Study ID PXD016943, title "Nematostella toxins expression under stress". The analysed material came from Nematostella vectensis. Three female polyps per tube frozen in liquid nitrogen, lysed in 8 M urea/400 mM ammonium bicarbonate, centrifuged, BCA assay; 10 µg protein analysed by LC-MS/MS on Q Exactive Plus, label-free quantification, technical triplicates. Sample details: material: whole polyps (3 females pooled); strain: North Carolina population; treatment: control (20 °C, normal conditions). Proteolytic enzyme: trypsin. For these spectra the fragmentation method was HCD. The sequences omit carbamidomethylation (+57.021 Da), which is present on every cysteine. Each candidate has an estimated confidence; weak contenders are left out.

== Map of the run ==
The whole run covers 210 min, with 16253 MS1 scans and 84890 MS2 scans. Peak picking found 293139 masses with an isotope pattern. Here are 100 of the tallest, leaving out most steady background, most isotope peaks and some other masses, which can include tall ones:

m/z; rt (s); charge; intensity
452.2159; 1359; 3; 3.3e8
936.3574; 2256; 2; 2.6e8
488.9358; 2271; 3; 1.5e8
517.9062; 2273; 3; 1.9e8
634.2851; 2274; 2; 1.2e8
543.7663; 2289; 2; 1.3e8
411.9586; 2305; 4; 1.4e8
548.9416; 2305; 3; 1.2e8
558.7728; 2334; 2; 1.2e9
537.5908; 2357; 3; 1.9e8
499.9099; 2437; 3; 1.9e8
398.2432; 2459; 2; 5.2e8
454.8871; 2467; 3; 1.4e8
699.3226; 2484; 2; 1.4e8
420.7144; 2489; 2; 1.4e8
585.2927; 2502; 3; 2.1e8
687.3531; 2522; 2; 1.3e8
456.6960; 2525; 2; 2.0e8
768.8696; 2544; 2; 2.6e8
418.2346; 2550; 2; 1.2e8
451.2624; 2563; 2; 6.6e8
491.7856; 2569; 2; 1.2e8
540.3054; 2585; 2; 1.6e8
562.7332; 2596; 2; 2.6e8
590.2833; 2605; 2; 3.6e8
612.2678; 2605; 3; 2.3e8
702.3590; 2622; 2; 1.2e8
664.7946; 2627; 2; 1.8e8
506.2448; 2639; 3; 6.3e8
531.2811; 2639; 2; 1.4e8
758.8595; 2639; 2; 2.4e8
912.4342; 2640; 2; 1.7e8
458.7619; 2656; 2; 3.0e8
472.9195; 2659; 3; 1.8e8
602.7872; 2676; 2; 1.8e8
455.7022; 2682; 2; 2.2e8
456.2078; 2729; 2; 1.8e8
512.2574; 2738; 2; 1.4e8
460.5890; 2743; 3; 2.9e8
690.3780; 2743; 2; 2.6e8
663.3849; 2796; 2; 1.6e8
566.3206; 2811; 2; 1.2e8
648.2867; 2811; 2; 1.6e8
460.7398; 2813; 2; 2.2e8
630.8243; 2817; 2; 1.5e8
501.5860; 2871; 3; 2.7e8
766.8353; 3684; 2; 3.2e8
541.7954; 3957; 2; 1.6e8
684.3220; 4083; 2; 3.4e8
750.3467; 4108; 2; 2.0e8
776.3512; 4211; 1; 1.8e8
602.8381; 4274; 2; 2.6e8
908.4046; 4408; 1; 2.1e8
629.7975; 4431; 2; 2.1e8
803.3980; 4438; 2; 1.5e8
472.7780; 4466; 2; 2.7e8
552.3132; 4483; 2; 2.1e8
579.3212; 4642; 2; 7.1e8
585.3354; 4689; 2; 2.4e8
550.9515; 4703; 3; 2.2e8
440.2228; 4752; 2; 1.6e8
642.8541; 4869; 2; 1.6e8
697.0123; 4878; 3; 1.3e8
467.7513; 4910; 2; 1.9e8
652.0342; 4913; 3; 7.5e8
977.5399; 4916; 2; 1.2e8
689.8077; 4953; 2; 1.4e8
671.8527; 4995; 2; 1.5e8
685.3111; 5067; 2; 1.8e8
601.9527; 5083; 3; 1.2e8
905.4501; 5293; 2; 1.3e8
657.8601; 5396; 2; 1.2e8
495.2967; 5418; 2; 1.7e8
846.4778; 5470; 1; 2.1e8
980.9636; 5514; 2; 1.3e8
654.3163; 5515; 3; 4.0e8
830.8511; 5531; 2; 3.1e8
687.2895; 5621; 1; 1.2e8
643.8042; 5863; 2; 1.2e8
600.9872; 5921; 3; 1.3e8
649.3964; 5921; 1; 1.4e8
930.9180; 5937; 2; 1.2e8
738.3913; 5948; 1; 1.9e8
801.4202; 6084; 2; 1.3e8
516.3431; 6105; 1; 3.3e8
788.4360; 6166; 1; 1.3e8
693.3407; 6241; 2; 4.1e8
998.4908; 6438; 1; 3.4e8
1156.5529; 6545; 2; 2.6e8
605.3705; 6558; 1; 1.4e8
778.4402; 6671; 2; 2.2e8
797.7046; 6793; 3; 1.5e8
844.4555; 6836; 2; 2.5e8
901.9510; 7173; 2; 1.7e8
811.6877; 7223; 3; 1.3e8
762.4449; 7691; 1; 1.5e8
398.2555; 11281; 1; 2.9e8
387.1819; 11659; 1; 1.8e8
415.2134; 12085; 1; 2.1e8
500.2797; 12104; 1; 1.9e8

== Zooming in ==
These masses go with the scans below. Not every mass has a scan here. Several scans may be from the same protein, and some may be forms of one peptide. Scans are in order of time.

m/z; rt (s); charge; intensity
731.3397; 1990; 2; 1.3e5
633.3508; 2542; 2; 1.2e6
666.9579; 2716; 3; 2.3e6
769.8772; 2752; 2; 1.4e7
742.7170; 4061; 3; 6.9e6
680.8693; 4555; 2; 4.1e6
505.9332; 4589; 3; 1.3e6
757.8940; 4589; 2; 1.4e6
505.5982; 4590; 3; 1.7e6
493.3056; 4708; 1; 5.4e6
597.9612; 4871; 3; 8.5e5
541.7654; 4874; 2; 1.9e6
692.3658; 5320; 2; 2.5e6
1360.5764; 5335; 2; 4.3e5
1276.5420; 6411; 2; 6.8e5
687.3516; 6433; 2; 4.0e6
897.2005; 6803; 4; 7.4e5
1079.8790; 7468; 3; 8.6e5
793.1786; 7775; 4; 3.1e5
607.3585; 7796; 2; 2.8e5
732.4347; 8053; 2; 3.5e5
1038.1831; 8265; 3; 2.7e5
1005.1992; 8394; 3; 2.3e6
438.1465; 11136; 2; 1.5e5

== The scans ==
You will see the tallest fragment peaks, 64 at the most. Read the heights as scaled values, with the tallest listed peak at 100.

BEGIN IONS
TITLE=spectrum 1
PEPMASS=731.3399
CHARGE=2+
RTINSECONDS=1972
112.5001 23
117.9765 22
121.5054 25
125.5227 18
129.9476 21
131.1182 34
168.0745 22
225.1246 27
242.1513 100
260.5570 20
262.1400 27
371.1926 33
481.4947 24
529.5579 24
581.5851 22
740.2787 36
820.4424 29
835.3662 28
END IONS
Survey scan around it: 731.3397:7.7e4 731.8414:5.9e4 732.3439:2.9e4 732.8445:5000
Rank 1: LQEQQNEAMQDK - 0.90
Ion assignments:
y2 +DK	262.1400
y7	835.3662
b2 +LQ	242.1513
b3 +E	371.1926
b2-NH3	225.1246

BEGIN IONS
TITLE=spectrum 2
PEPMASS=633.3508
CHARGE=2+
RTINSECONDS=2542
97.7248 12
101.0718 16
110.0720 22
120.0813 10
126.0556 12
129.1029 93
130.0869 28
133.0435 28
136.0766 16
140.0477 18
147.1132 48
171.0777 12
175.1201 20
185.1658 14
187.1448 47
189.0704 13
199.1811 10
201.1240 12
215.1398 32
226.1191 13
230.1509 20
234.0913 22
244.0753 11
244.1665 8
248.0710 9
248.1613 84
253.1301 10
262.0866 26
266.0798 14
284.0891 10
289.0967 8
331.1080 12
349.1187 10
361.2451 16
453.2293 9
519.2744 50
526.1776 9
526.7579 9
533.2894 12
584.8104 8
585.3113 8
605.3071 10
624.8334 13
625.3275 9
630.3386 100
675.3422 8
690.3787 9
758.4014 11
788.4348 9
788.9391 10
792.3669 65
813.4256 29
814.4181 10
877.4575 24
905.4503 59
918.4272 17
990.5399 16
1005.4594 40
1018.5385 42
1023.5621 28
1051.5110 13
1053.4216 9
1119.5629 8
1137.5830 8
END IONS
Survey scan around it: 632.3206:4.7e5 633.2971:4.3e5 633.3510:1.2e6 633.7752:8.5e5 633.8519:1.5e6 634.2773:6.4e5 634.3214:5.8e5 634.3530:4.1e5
Rank 1: RQEYTNIITK - 0.70; another sequence or form - 0.30
Ion assignments:
y1 +K	147.1132
y2 +T	248.1613
y3 +I	361.2451
b6	792.3669
b7 +I	905.4503
b7^2+	453.2293
b8 +I	1018.5385
y1-H2O	129.1029
y1-NH3	130.0869
y2-H2O	230.1509
a7	877.4575
a8	990.5399
precursor-NH3^2+	624.8334
imm. Q	101.0718
imm. Y	136.0766

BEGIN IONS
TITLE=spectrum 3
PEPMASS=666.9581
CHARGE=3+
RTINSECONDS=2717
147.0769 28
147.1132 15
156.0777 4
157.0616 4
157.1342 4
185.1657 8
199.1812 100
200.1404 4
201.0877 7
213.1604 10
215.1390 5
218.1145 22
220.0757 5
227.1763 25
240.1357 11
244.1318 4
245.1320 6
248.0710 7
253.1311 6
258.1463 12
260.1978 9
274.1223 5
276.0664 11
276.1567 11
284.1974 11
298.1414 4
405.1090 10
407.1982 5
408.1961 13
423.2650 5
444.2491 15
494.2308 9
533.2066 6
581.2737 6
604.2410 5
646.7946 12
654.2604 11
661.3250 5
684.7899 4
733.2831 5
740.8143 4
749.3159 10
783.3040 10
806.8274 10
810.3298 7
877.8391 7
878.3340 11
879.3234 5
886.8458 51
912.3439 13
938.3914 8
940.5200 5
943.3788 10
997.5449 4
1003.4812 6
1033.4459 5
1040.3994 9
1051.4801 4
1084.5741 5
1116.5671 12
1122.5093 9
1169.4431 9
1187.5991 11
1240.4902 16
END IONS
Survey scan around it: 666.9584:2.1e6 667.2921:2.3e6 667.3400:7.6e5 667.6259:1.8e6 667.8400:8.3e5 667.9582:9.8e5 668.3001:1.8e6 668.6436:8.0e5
Rank 1: LLCDEKAEQEECSMEK - 0.99
Ion assignments:
y1 +K	147.1132
y2 +E	276.1567
y3 +M	407.1982
y4 +S	494.2308
y5 +C	654.2604
y6 +E	783.3040
y7 +E	912.3439
y8 +Q	1040.3994
y9 +E	1169.4431
y10 +A	1240.4902
y11^2+ +K	684.7899
y12^2+ +E	749.3159
y13^2+ +D	806.8274
y14^2+ +C	886.8458
y15^2+ +L	943.3788
b2 +LL	227.1763
y2-H2O	258.1463
y12-NH3^2+	740.8143
y14-H2O^2+	877.8391
y14-NH3^2+	878.3340
a2	199.1812
internal KA	200.1404
internal AE	201.0877
internal CS-CO	220.0757
internal CS	248.0710
internal LC	274.1223
internal CD	276.0664
internal CDE	405.1090
internal CDEK	533.2066

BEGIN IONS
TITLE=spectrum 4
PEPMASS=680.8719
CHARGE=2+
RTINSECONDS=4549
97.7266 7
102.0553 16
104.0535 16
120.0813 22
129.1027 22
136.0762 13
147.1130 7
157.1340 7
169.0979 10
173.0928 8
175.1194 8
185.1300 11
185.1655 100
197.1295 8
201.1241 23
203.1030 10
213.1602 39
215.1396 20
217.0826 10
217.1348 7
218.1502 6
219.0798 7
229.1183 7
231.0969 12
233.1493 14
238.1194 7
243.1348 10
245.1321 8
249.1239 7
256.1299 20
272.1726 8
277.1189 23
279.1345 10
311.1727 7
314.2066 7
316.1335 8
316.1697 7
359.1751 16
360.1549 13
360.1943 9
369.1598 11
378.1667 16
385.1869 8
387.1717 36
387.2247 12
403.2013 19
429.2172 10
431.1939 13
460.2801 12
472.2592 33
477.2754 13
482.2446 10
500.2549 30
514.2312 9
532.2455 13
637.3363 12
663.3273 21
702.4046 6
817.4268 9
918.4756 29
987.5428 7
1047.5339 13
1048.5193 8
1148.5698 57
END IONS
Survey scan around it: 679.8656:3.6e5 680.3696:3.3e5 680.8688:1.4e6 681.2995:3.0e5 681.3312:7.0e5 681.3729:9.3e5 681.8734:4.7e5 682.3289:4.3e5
Rank 1: IVTETDEIELAK - 0.99
Ion assignments:
y1 +K	147.1130
y2 +A	218.1502
y4 +EL	460.2801
y6 +EI	702.4046
y7 +D	817.4268
y8 +T	918.4756
y9 +E	1047.5339
y10 +T	1148.5698
b2 +IV	213.1602
b3 +T	314.2066
y1-H2O	129.1027
y2-NH3	201.1241
a2	185.1655
imm. E	102.0553

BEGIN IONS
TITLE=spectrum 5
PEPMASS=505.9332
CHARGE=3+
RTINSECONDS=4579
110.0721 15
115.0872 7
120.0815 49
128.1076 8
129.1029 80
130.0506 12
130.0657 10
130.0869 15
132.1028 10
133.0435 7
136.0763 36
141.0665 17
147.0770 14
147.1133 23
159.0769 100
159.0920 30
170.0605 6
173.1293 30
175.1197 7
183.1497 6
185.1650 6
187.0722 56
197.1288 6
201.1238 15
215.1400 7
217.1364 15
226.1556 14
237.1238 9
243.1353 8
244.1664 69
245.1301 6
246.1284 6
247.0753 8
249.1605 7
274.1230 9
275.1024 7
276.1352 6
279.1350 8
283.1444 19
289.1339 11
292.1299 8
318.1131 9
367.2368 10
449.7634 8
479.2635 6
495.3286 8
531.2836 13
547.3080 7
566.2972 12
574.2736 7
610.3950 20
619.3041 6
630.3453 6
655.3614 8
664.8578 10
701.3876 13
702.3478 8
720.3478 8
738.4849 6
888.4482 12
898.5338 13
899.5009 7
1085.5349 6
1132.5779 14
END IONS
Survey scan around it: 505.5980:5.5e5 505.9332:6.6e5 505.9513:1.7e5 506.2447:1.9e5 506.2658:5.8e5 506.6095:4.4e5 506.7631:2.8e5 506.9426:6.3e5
Rank 1: DAADMICKPGIVPK via the M+1 peak - 0.90
Ion assignments:
y1 +K	147.1133
y2 +P	244.1664
y6	610.3950
y7 +K	738.4849
y8^2+ +C	449.7634
y12^2+	664.8578
b2 +DA	187.0722
y1-H2O	129.1029
y1-NH3	130.0869
y2-H2O	226.1556
a2	159.0769
internal ADM	318.1131
internal PGIV	367.2368
imm. C(cam)	133.0435

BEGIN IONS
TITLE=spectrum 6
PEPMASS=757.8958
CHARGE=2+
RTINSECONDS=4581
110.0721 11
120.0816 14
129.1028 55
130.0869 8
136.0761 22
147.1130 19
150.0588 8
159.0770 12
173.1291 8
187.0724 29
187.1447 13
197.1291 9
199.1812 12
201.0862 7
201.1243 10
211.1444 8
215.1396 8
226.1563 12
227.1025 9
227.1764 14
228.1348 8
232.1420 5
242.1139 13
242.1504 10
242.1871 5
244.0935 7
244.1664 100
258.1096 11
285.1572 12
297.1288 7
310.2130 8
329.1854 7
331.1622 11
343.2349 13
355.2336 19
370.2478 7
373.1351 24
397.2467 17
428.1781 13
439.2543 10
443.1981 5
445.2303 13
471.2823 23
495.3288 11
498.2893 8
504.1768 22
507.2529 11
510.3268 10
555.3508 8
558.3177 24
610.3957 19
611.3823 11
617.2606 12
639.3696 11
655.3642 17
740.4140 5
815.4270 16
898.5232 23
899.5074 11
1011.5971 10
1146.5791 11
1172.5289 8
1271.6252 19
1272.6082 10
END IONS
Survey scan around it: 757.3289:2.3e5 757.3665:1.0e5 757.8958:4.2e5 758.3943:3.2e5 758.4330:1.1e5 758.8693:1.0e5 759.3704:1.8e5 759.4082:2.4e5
Rank 1: DAADMICKPGIVPK - 0.99
Ion assignments:
y1 +K	147.1130
y2 +P	244.1664
y3 +V	343.2349
y6 +PGI	610.3957
y8 +CK	898.5232
y9 +I	1011.5971
b2 +DA	187.0724
b3 +A	258.1096
b4 +D	373.1351
b5 +M	504.1768
b6 +I	617.2606
b11	1172.5289
b12 +V	1271.6252
y1-H2O	129.1028
y1-NH3	130.0869
y2-H2O	226.1563
a2	159.0770
internal IVP	310.2130

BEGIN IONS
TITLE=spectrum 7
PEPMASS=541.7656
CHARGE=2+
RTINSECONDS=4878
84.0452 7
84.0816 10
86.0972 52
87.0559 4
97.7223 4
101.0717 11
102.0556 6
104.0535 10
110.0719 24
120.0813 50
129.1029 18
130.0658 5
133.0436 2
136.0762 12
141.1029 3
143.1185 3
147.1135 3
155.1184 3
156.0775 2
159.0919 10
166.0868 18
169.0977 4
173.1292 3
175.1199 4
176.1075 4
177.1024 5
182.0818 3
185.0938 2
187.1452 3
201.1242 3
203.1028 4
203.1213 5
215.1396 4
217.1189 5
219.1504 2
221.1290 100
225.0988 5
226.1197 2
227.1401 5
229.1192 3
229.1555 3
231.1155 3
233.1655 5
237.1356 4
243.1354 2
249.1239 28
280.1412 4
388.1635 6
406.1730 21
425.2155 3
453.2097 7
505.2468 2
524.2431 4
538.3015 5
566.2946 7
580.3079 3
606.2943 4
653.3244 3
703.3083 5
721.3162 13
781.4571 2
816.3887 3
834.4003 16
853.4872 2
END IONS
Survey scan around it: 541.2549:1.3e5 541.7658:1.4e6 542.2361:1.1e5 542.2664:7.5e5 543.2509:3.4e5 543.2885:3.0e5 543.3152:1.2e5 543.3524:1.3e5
Rank 1: TFIDTVHSY - 0.99
Ion assignments:
y1 +Y	182.0818
y3 +HS	406.1730
y4 +V	505.2468
y5 +T	606.2943
y6 +D	721.3162
y7 +I	834.4003
b2 +TF	249.1239
y3-H2O	388.1635
y6-H2O	703.3083
y7-H2O	816.3887
b2-H2O	231.1155
a2	221.1290
internal TV-CO	173.1292
internal TV	201.1242
internal HS	225.0988
internal ID	229.1192
internal VH	237.1356
internal TVHS	425.2155
internal DTVH	453.2097
imm. L/I	86.0972
imm. H	110.0719
imm. F	120.0813
imm. Y	136.0762

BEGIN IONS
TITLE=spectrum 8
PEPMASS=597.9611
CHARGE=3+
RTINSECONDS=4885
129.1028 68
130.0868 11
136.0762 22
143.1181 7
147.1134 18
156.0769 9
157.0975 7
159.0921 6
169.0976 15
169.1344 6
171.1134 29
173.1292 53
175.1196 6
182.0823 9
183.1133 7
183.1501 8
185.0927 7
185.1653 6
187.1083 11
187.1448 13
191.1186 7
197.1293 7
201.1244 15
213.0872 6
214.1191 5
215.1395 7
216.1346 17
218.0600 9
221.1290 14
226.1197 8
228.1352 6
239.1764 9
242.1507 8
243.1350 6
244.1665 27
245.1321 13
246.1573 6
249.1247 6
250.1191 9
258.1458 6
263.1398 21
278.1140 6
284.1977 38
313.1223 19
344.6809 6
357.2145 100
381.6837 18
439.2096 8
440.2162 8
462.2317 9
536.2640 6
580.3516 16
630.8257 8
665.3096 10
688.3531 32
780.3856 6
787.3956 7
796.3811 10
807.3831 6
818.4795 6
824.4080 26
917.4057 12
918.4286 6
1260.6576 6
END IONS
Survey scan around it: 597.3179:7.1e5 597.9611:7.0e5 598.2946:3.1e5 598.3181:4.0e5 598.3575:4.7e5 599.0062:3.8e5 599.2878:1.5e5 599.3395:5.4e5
Rank 1: GPHFPEPLNDPSDIEK - 0.90
Ion assignments:
y1 +K	147.1134
y6	688.3531
y6^2+	344.6809
b4	439.2096
b5 +P	536.2640
b6 +E	665.3096
b7^2+ +P	381.6837
y1-H2O	129.1028
y1-NH3	130.0868
y2-H2O	258.1458

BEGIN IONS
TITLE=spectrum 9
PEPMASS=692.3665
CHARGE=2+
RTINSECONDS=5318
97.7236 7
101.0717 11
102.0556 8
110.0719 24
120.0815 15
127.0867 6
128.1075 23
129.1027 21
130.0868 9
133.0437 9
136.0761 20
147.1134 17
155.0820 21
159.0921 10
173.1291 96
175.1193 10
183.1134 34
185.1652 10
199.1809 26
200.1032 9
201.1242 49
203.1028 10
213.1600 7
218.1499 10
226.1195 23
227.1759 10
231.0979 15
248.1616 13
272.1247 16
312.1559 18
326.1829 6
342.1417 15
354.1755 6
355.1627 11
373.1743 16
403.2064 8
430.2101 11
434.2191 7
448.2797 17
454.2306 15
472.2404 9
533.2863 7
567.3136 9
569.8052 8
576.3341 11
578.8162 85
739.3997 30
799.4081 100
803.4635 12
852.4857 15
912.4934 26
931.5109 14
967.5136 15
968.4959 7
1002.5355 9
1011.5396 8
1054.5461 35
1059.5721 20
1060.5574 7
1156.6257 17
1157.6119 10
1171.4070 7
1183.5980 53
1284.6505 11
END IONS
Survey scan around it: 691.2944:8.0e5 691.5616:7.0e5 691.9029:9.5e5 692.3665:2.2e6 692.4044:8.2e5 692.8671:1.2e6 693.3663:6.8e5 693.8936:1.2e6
Rank 1: TVGDVLPALDNNR - 0.90
Ion assignments:
y1 +R	175.1193
y3 +NN	403.2064
y7	799.4081
y8 +L	912.4934
b2 +TV	201.1242
b4 +GD	373.1743
b5 +V	472.2404
b2-H2O	183.1134
b4-H2O	355.1627
b5-H2O	454.2306
b6-H2O	567.3136
a2	173.1291
internal VGD	272.1247

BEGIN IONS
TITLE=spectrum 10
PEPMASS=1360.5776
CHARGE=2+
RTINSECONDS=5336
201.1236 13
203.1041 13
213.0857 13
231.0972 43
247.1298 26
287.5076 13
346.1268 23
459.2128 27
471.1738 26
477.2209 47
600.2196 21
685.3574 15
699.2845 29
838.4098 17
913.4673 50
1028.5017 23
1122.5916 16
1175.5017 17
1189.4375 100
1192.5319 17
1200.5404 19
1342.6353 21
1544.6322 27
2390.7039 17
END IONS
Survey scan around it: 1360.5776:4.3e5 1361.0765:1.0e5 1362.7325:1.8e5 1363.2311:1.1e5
Rank 1: LEKENAEVDGDDDNPDEEEVTEDI via the M+1 peak - 0.90
Ion assignments:
y2 +DI	247.1298
y4 +TE	477.2209
y10	1175.5017
b6	685.3574
b8 +EV	913.4673
b9 +D	1028.5017
b11 +GD	1200.5404
b14 +DDN	1544.6322
y4-H2O	459.2128
internal TED	346.1268
internal PDEE	471.1738
internal PDEEE	600.2196
internal PDEEEV	699.2845

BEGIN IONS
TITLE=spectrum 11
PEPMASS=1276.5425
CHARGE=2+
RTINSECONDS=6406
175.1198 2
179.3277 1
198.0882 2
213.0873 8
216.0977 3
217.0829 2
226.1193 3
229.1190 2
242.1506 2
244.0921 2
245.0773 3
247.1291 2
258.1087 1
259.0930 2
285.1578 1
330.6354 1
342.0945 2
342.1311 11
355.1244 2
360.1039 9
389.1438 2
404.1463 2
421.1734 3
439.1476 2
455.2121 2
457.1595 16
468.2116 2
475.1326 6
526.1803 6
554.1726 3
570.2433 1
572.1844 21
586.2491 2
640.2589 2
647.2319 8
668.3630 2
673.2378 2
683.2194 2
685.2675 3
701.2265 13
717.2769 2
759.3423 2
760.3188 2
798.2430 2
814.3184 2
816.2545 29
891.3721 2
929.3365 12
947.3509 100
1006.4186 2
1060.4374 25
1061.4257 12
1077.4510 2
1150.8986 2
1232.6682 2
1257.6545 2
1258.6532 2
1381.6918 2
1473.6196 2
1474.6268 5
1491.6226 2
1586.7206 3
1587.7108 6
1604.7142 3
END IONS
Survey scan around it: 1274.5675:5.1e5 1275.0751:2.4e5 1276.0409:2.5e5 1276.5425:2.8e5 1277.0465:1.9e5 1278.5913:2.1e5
Rank 1: QYEQDLNDAQNTALPDEDDEDL via the M+1 peak - 0.90
Ion assignments:
y2 +DL	247.1291
y8	947.3509
y9 +L	1060.4374
y13	1474.6268
b3 +QYE	421.1734
b7	891.3721
b8 +D	1006.4186
b9 +A	1077.4510
b13	1491.6226
b14 +L	1604.7142
y2-H2O	229.1190
y8-H2O	929.3365
b3-NH3	404.1463
b5-NH3	647.2319
b6-H2O	759.3423
b6-NH3	760.3188
b13-H2O	1473.6196
b14-H2O	1586.7206
b14-NH3	1587.7108
internal NT-H2O	198.0882
internal PD	213.0873
internal NT	216.0977
internal DE-CO	217.0829
internal QD	244.0921
internal DE	245.0773
internal EQ	258.1087
internal DED-H2O	342.0945
internal PDE	342.1311
internal DED	360.1039
internal LPDE	455.2121
internal PDED	457.1595
internal DEDD	475.1326
internal PDEDD	572.1844
internal PDEDDE	701.2265

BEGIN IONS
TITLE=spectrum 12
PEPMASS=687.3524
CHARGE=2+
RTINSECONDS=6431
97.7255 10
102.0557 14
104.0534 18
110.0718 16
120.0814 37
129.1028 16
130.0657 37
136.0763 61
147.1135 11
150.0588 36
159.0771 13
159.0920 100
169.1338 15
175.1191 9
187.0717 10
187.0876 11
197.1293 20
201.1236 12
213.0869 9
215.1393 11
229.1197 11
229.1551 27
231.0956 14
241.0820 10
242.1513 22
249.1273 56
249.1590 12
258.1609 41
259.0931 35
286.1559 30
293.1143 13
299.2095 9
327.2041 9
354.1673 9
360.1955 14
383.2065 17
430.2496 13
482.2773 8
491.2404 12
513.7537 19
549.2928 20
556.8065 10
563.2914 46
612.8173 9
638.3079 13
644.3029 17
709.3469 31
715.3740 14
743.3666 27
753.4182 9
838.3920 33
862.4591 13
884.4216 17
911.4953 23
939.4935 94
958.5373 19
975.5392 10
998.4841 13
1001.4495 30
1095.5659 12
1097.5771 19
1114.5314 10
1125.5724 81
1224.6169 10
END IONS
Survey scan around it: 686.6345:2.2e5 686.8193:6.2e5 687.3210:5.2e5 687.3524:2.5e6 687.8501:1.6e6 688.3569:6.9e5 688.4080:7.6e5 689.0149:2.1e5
Rank 1: GESVDRVPVWVM - 0.98
Ion assignments:
y1 +M	150.0588
y2 +V	249.1273
b2 +GE	187.0717
b6	644.3029
b7 +V	743.3666
b9 +PV	939.4935
b10 +W	1125.5724
b10^2+	563.2914
b11^2+ +V	612.8173
a2	159.0771
a7	715.3740
a9	911.4953
a10	1097.5771
internal PVW	383.2065
internal VPVW	482.2773
imm. E	102.0557
imm. M	104.0534
imm. W	159.0920

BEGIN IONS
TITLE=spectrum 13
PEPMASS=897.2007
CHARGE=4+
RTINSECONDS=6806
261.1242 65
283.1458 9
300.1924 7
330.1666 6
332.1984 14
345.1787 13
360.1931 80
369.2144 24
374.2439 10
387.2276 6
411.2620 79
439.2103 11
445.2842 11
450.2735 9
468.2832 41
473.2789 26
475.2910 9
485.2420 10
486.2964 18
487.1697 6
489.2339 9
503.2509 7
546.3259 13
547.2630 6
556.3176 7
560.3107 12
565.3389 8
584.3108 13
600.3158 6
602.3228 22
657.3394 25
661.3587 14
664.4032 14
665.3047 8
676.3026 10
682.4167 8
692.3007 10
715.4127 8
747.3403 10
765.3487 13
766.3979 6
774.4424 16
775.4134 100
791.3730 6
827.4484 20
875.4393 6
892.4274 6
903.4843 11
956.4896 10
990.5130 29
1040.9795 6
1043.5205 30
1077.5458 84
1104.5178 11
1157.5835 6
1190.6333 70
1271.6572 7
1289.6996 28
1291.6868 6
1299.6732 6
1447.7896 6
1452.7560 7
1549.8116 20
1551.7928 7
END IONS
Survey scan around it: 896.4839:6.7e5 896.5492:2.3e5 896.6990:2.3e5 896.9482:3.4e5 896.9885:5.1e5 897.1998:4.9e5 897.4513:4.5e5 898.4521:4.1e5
Rank 1: GPHFPEPLNDPSDIEKLNQNANISEGLGYVYR via the M+2 peak - 0.85; another sequence or form - 0.15
Ion assignments:
y4	600.3158
y5 +G	657.3394
y7 +GL	827.4484
y8 +E	956.4896
y9 +S	1043.5205
b4	439.2103
b6 +PE	665.3047
b8 +PL	875.4393
b10 +ND	1104.5178

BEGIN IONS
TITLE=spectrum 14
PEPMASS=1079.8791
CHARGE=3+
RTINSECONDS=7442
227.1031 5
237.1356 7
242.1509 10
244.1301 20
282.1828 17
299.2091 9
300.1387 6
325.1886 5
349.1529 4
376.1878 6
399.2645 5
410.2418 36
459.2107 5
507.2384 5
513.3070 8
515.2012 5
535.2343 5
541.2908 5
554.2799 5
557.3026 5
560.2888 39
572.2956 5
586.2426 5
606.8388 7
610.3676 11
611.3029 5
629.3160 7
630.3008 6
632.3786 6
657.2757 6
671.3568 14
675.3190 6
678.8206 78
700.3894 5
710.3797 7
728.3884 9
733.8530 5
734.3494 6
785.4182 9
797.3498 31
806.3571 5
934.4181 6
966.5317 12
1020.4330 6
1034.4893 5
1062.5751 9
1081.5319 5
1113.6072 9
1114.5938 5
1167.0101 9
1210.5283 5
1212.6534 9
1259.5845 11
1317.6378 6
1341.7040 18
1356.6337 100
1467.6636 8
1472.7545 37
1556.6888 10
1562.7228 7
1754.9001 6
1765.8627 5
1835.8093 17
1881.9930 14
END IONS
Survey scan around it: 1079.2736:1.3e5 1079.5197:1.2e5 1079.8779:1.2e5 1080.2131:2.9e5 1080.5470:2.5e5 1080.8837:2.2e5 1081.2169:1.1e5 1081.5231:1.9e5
Rank 1: KLVGDPNLEFVEMPALQPPEVQMDPNMAK - 0.98
Ion assignments:
y5	560.2888
y6 +D	675.3190
y7 +M	806.3571
y8 +Q	934.4181
y11 +PEV	1259.5845
y11^2+	630.3008
y12 +P	1356.6337
y12^2+	678.8206
y16	1765.8627
b5	513.3070
b6 +P	610.3676
b9 +NLE	966.5317
b10 +F	1113.6072
b10^2+	557.3026
b11 +V	1212.6534
b11^2+	606.8388
b12 +E	1341.7040
b12^2+	671.3568
b13 +M	1472.7545
b14^2+ +P	785.4182
b17 +ALQ	1881.9930
y13-NH3	1467.6636
y13-H2O^2+	733.8530
y13-NH3^2+	734.3494
b8-H2O^2+	410.2418
internal PE	227.1031
internal LQ	242.1509
internal PAL	282.1828
internal MPA	300.1387
internal PNL	325.1886
internal EFV	376.1878

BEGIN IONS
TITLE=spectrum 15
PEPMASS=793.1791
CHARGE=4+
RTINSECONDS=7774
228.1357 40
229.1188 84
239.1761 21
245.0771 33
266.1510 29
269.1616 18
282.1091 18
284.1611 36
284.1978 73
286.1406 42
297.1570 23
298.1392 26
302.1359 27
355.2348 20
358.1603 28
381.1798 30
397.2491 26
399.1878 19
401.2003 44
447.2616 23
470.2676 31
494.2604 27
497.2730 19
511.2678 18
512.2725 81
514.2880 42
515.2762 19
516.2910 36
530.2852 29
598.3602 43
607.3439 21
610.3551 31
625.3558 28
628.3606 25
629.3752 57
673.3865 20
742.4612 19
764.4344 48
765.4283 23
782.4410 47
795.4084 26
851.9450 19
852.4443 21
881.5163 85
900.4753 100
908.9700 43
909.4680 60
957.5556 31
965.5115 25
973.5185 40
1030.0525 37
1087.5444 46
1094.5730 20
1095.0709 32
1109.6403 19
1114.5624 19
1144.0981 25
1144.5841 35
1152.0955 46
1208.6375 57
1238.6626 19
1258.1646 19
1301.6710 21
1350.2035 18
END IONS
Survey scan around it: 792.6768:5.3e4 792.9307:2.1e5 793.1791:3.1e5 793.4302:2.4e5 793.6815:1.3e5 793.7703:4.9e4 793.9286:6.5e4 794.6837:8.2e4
Rank 1: LAVADPSVLDELSLDEEMKNTLLNNIRR via the M+1 peak - 0.90
Ion assignments:
y16^2+	973.5185
y17^2+ +L	1030.0525
y18^2+ +E	1094.5730
y19^2+ +D	1152.0955
y20^2+ +L	1208.6375
y21^2+ +V	1258.1646
y22^2+ +S	1301.6710
y23^2+ +P	1350.2035
y23^3+	900.4753
b3 +LAV	284.1978
b4 +A	355.2348
b5 +D	470.2676
y7-NH3	881.5163
internal PSV-H2O	266.1510
internal PSV	284.1611
internal VAD	286.1406
internal LDE	358.1603
internal DPSV	399.1878
internal PSVLD	512.2725
y18^2+ isotope	1095.0709

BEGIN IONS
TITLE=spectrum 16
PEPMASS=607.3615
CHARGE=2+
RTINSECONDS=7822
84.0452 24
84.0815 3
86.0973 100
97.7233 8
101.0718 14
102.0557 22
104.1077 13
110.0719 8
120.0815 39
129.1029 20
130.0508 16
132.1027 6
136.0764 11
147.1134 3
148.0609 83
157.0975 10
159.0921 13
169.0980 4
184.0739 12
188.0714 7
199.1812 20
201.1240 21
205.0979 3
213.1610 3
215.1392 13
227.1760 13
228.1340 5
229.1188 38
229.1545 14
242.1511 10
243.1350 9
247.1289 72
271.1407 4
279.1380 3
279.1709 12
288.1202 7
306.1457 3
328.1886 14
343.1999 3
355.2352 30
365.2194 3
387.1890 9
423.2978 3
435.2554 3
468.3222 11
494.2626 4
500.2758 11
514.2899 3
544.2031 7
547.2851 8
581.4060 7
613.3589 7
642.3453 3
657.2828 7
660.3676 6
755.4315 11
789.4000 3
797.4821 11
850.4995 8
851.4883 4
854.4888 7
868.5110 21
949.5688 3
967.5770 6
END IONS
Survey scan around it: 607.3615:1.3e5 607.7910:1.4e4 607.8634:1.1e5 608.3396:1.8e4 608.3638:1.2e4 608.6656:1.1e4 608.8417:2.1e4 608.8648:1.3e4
Rank 1: LLQILTDAVVE - 0.99
Ion assignments:
y1 +E	148.0609
y2 +V	247.1289
b2 +LL	227.1760
b3 +Q	355.2352
b4 +I	468.3222
b5 +L	581.4060
b7 +TD	797.4821
b8 +A	868.5110
b9 +V	967.5770
y1-H2O	130.0508
y2-H2O	229.1188
y3-H2O	328.1886
b8-H2O	850.4995
b8-NH3	851.4883
b9-H2O	949.5688
a2	199.1812
internal LT	215.1392
internal LQ	242.1511
internal TDA	288.1202
internal TDAV	387.1890
imm. E-H2O	84.0452
imm. L/I	86.0973
imm. Q	101.0718
imm. E	102.0557

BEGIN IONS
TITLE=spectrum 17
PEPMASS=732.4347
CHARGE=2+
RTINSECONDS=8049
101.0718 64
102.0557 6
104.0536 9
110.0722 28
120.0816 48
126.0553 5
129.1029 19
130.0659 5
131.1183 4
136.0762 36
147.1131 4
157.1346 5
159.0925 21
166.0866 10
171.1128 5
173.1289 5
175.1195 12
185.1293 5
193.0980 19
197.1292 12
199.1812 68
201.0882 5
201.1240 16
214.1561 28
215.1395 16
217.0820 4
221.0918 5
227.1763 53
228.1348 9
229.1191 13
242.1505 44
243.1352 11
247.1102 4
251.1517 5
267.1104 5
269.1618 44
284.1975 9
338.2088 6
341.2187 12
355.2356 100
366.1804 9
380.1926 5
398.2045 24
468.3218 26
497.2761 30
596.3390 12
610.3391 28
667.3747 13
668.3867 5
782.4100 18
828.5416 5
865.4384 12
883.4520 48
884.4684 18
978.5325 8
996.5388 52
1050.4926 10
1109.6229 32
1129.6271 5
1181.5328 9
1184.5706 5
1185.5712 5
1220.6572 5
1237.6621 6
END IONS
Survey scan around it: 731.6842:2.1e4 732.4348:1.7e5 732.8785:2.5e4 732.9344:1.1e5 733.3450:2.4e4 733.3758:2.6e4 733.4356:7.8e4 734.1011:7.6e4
Compared with scan 16, this peptide measures about 250.15 Da heavier. Shared peaks include scan 16's b2, b3 and b4. Shifted by that mass: scan 16's y1 to 398.2045 (y3 here), y2 to 497.2761 (y4 here).
Rank 1: LLQILTDAVVEHL - 0.99
Ion assignments:
y2 +HL	269.1618
y3 +E	398.2045
y4 +V	497.2761
y5 +V	596.3390
y6 +A	667.3747
y7 +D	782.4100
y8 +T	883.4520
y9 +L	996.5388
y10 +I	1109.6229
y11 +Q	1237.6621
b2 +LL	227.1763
b3 +Q	355.2356
b4 +I	468.3218
y2-H2O	251.1517
y3-H2O	380.1926
y8-H2O	865.4384
y9-H2O	978.5325
y11-NH3	1220.6572
y11-H2O^2+	610.3391
b3-NH3	338.2088
a2	199.1812
internal AV	171.1128
internal LT-H2O	197.1292
internal VE-CO	201.1240
internal LQ-CO	214.1561
internal LT	215.1395
internal TD	217.0820
internal VE	229.1191
internal LQ	242.1505
internal EH	267.1104
internal VEH	366.1804
imm. Q	101.0718
imm. E	102.0557
imm. H	110.0722

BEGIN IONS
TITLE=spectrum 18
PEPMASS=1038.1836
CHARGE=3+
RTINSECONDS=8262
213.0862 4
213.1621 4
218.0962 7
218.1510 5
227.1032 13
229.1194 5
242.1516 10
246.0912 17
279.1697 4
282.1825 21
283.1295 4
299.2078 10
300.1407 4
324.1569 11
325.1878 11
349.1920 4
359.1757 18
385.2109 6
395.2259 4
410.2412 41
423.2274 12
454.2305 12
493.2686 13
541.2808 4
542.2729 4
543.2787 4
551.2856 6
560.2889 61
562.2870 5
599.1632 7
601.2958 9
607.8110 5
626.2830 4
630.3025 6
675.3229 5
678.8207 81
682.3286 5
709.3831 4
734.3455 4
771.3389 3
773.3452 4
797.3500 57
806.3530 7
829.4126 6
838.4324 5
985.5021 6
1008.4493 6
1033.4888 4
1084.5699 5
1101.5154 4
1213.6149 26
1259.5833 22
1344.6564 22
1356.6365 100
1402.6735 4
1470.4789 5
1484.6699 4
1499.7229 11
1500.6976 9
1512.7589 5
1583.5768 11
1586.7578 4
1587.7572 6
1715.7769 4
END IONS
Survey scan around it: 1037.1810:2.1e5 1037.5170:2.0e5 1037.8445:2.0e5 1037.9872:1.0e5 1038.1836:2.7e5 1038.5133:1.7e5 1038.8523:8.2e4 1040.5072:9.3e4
Rank 1: LVGDPNLEFVEMPALQPPEVQMDPNMAK via the M+3 peak - 0.99
Ion assignments:
y2 +AK	218.1510
y3 +M	349.1920
y5 +PN	560.2889
y6 +D	675.3229
y7 +M	806.3530
y9 +VQ	1033.4888
y11 +PE	1259.5833
y11^2+	630.3025
y12 +P	1356.6365
y12^2+	678.8207
b2 +LV	213.1621
b4 +GD	385.2109
b7 +PNL	709.3831
b8 +E	838.4324
b9 +F	985.5021
b10 +V	1084.5699
b11 +E	1213.6149
b12 +M	1344.6564
b14 +PA	1512.7589
y13-NH3^2+	734.3455
internal DP	213.0862
internal NM-CO	218.0962
internal PE	227.1032
internal VE	229.1194
internal LQ	242.1516
internal NM	246.0912
internal PAL	282.1825
internal MPA	300.1407
internal PPE	324.1569
internal PNL	325.1878
internal VQM	359.1757
internal PALQ	410.2412
internal PPEV	423.2274
internal PNLE	454.2305
internal PPEVQ	551.2856
internal PPEVQM	682.3286

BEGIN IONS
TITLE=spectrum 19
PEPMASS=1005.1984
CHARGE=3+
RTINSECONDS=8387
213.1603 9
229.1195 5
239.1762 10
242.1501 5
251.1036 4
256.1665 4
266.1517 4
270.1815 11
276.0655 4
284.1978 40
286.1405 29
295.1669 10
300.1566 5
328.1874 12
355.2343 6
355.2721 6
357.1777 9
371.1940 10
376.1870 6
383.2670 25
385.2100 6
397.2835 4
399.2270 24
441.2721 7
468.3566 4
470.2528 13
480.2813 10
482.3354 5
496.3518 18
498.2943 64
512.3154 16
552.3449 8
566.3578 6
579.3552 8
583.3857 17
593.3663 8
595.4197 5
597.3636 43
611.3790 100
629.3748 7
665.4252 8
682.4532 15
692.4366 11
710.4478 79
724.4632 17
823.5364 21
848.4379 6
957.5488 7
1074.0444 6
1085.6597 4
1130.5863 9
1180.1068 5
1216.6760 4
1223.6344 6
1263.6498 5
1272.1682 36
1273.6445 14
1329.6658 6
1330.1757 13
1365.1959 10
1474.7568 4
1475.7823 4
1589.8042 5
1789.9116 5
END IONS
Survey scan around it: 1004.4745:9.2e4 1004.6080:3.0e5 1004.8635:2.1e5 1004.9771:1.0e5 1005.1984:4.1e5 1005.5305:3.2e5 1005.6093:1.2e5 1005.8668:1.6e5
Rank 1: LAVADPSVLDELSLDEEMKNTLLNNIR via the M+1 peak - 0.99
Ion assignments:
y5	629.3748
y8 +NTL	957.5488
y9 +K	1085.6597
y10 +M	1216.6760
y12 +EE	1474.7568
y13 +D	1589.8042
y15 +SL	1789.9116
y18^2+ +DEL	1074.0444
y19^2+ +L	1130.5863
y20^2+ +V	1180.1068
y22^2+ +PS	1272.1682
y23^2+ +D	1329.6658
y24^2+ +A	1365.1959
b3 +LAV	284.1978
b4 +A	355.2343
b5 +D	470.2528
b12	1223.6344
y22-NH3^2+	1263.6498
internal AVA	242.1501
internal VAD	286.1405
internal VLD	328.1874
internal AVAD	357.1777
y23^2+ isotope	1330.1757

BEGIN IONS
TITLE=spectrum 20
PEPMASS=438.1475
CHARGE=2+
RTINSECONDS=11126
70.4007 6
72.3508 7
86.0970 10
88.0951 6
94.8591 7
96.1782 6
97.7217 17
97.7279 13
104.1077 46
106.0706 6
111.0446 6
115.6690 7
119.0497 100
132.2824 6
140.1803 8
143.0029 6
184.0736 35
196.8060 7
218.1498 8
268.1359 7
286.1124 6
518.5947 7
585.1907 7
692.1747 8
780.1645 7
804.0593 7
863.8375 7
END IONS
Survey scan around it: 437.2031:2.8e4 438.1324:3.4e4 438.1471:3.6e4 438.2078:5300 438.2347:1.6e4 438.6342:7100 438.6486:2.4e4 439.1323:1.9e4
Rank 1: not identified

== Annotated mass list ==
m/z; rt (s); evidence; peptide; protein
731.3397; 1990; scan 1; LQEQQNEAMQDK; Uncharacterized protein (A7RKU1)
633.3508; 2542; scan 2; RQEYTNIITK (uncertain); Prefoldin subunit 2 (A7T6Q6), if the peptide is right
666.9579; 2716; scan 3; LLCDEKAEQEECSMEK; Uncharacterized protein (A7RKU1)
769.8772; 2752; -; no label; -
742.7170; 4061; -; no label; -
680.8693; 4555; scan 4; IVTETDEIELAK; Eukaryotic translation initiation factor 2 subunit 1 (A7S534)
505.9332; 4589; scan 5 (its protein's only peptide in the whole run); DAADMICKPGIVPK via the M+1 peak; Uncharacterized protein (A7T479) (rests on one peptide)
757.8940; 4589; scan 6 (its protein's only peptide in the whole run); DAADMICKPGIVPK; Uncharacterized protein (A7T479) (rests on one peptide)
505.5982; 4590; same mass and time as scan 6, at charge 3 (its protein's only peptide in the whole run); DAADMICKPGIVPK; Uncharacterized protein (A7T479) (rests on one peptide)
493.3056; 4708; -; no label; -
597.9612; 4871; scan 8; GPHFPEPLNDPSDIEK; Uroporphyrinogen decarboxylase (A7SJQ0)
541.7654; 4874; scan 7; TFIDTVHSY; Uroporphyrinogen decarboxylase (A7SJQ0)
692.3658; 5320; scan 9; TVGDVLPALDNNR; Prefoldin subunit 2 (A7T6Q6)
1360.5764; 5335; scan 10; LEKENAEVDGDDDNPDEEEVTEDI via the M+1 peak; Eukaryotic translation initiation factor 2 subunit 1 (A7S534)
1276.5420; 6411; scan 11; QYEQDLNDAQNTALPDEDDEDL via the M+1 peak; GTP-binding nuclear protein (A7SG05)
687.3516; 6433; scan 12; GESVDRVPVWVM; Uroporphyrinogen decarboxylase (A7SJQ0)
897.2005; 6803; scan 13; GPHFPEPLNDPSDIEKLNQNANISEGLGYVYR via the M+2 peak; Uroporphyrinogen decarboxylase (A7SJQ0)
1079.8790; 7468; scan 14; KLVGDPNLEFVEMPALQPPEVQMDPNMAK; GTP-binding nuclear protein (A7SG05)
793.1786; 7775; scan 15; LAVADPSVLDELSLDEEMKNTLLNNIRR via the M+1 peak; Eukaryotic translation initiation factor 2 subunit 1 (A7S534)
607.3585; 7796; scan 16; LLQILTDAVVE; Uroporphyrinogen decarboxylase (A7SJQ0)
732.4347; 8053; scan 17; LLQILTDAVVEHL; Uroporphyrinogen decarboxylase (A7SJQ0)
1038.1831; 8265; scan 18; LVGDPNLEFVEMPALQPPEVQMDPNMAK via the M+3 peak; GTP-binding nuclear protein (A7SG05)
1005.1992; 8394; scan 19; LAVADPSVLDELSLDEEMKNTLLNNIR via the M+1 peak; Eukaryotic translation initiation factor 2 subunit 1 (A7S534)
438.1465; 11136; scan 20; no label; -

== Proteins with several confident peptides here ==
- Scans 1 and 3: 2 peptides of Uncharacterized protein (NEMVEDRAFT_v1g238986, A7RKU1). These scans cover residues 64-91 of its 101 residues.
- Scans 4, 10, 15 and 19: 4 peptides of Eukaryotic translation initiation factor 2 subunit 1 (NEMVEDRAFT_v1g185797, A7S534). These scans cover residues 152-179, 274-285 and 290-313 of its 313 residues.
- Scans 7, 8, 12, 13, 16 and 17: 6 peptides of Uroporphyrinogen decarboxylase (NEMVEDRAFT_v1g190553, A7SJQ0). These scans cover residues 24-35, 106-137, 192-204 and 349-357 of its 371 residues.
- Scans 11, 14 and 18: 3 peptides of GTP-binding nuclear protein (NEMVEDRAFT_v1g170199, A7SG05). These scans cover residues 167-217 of its 217 residues.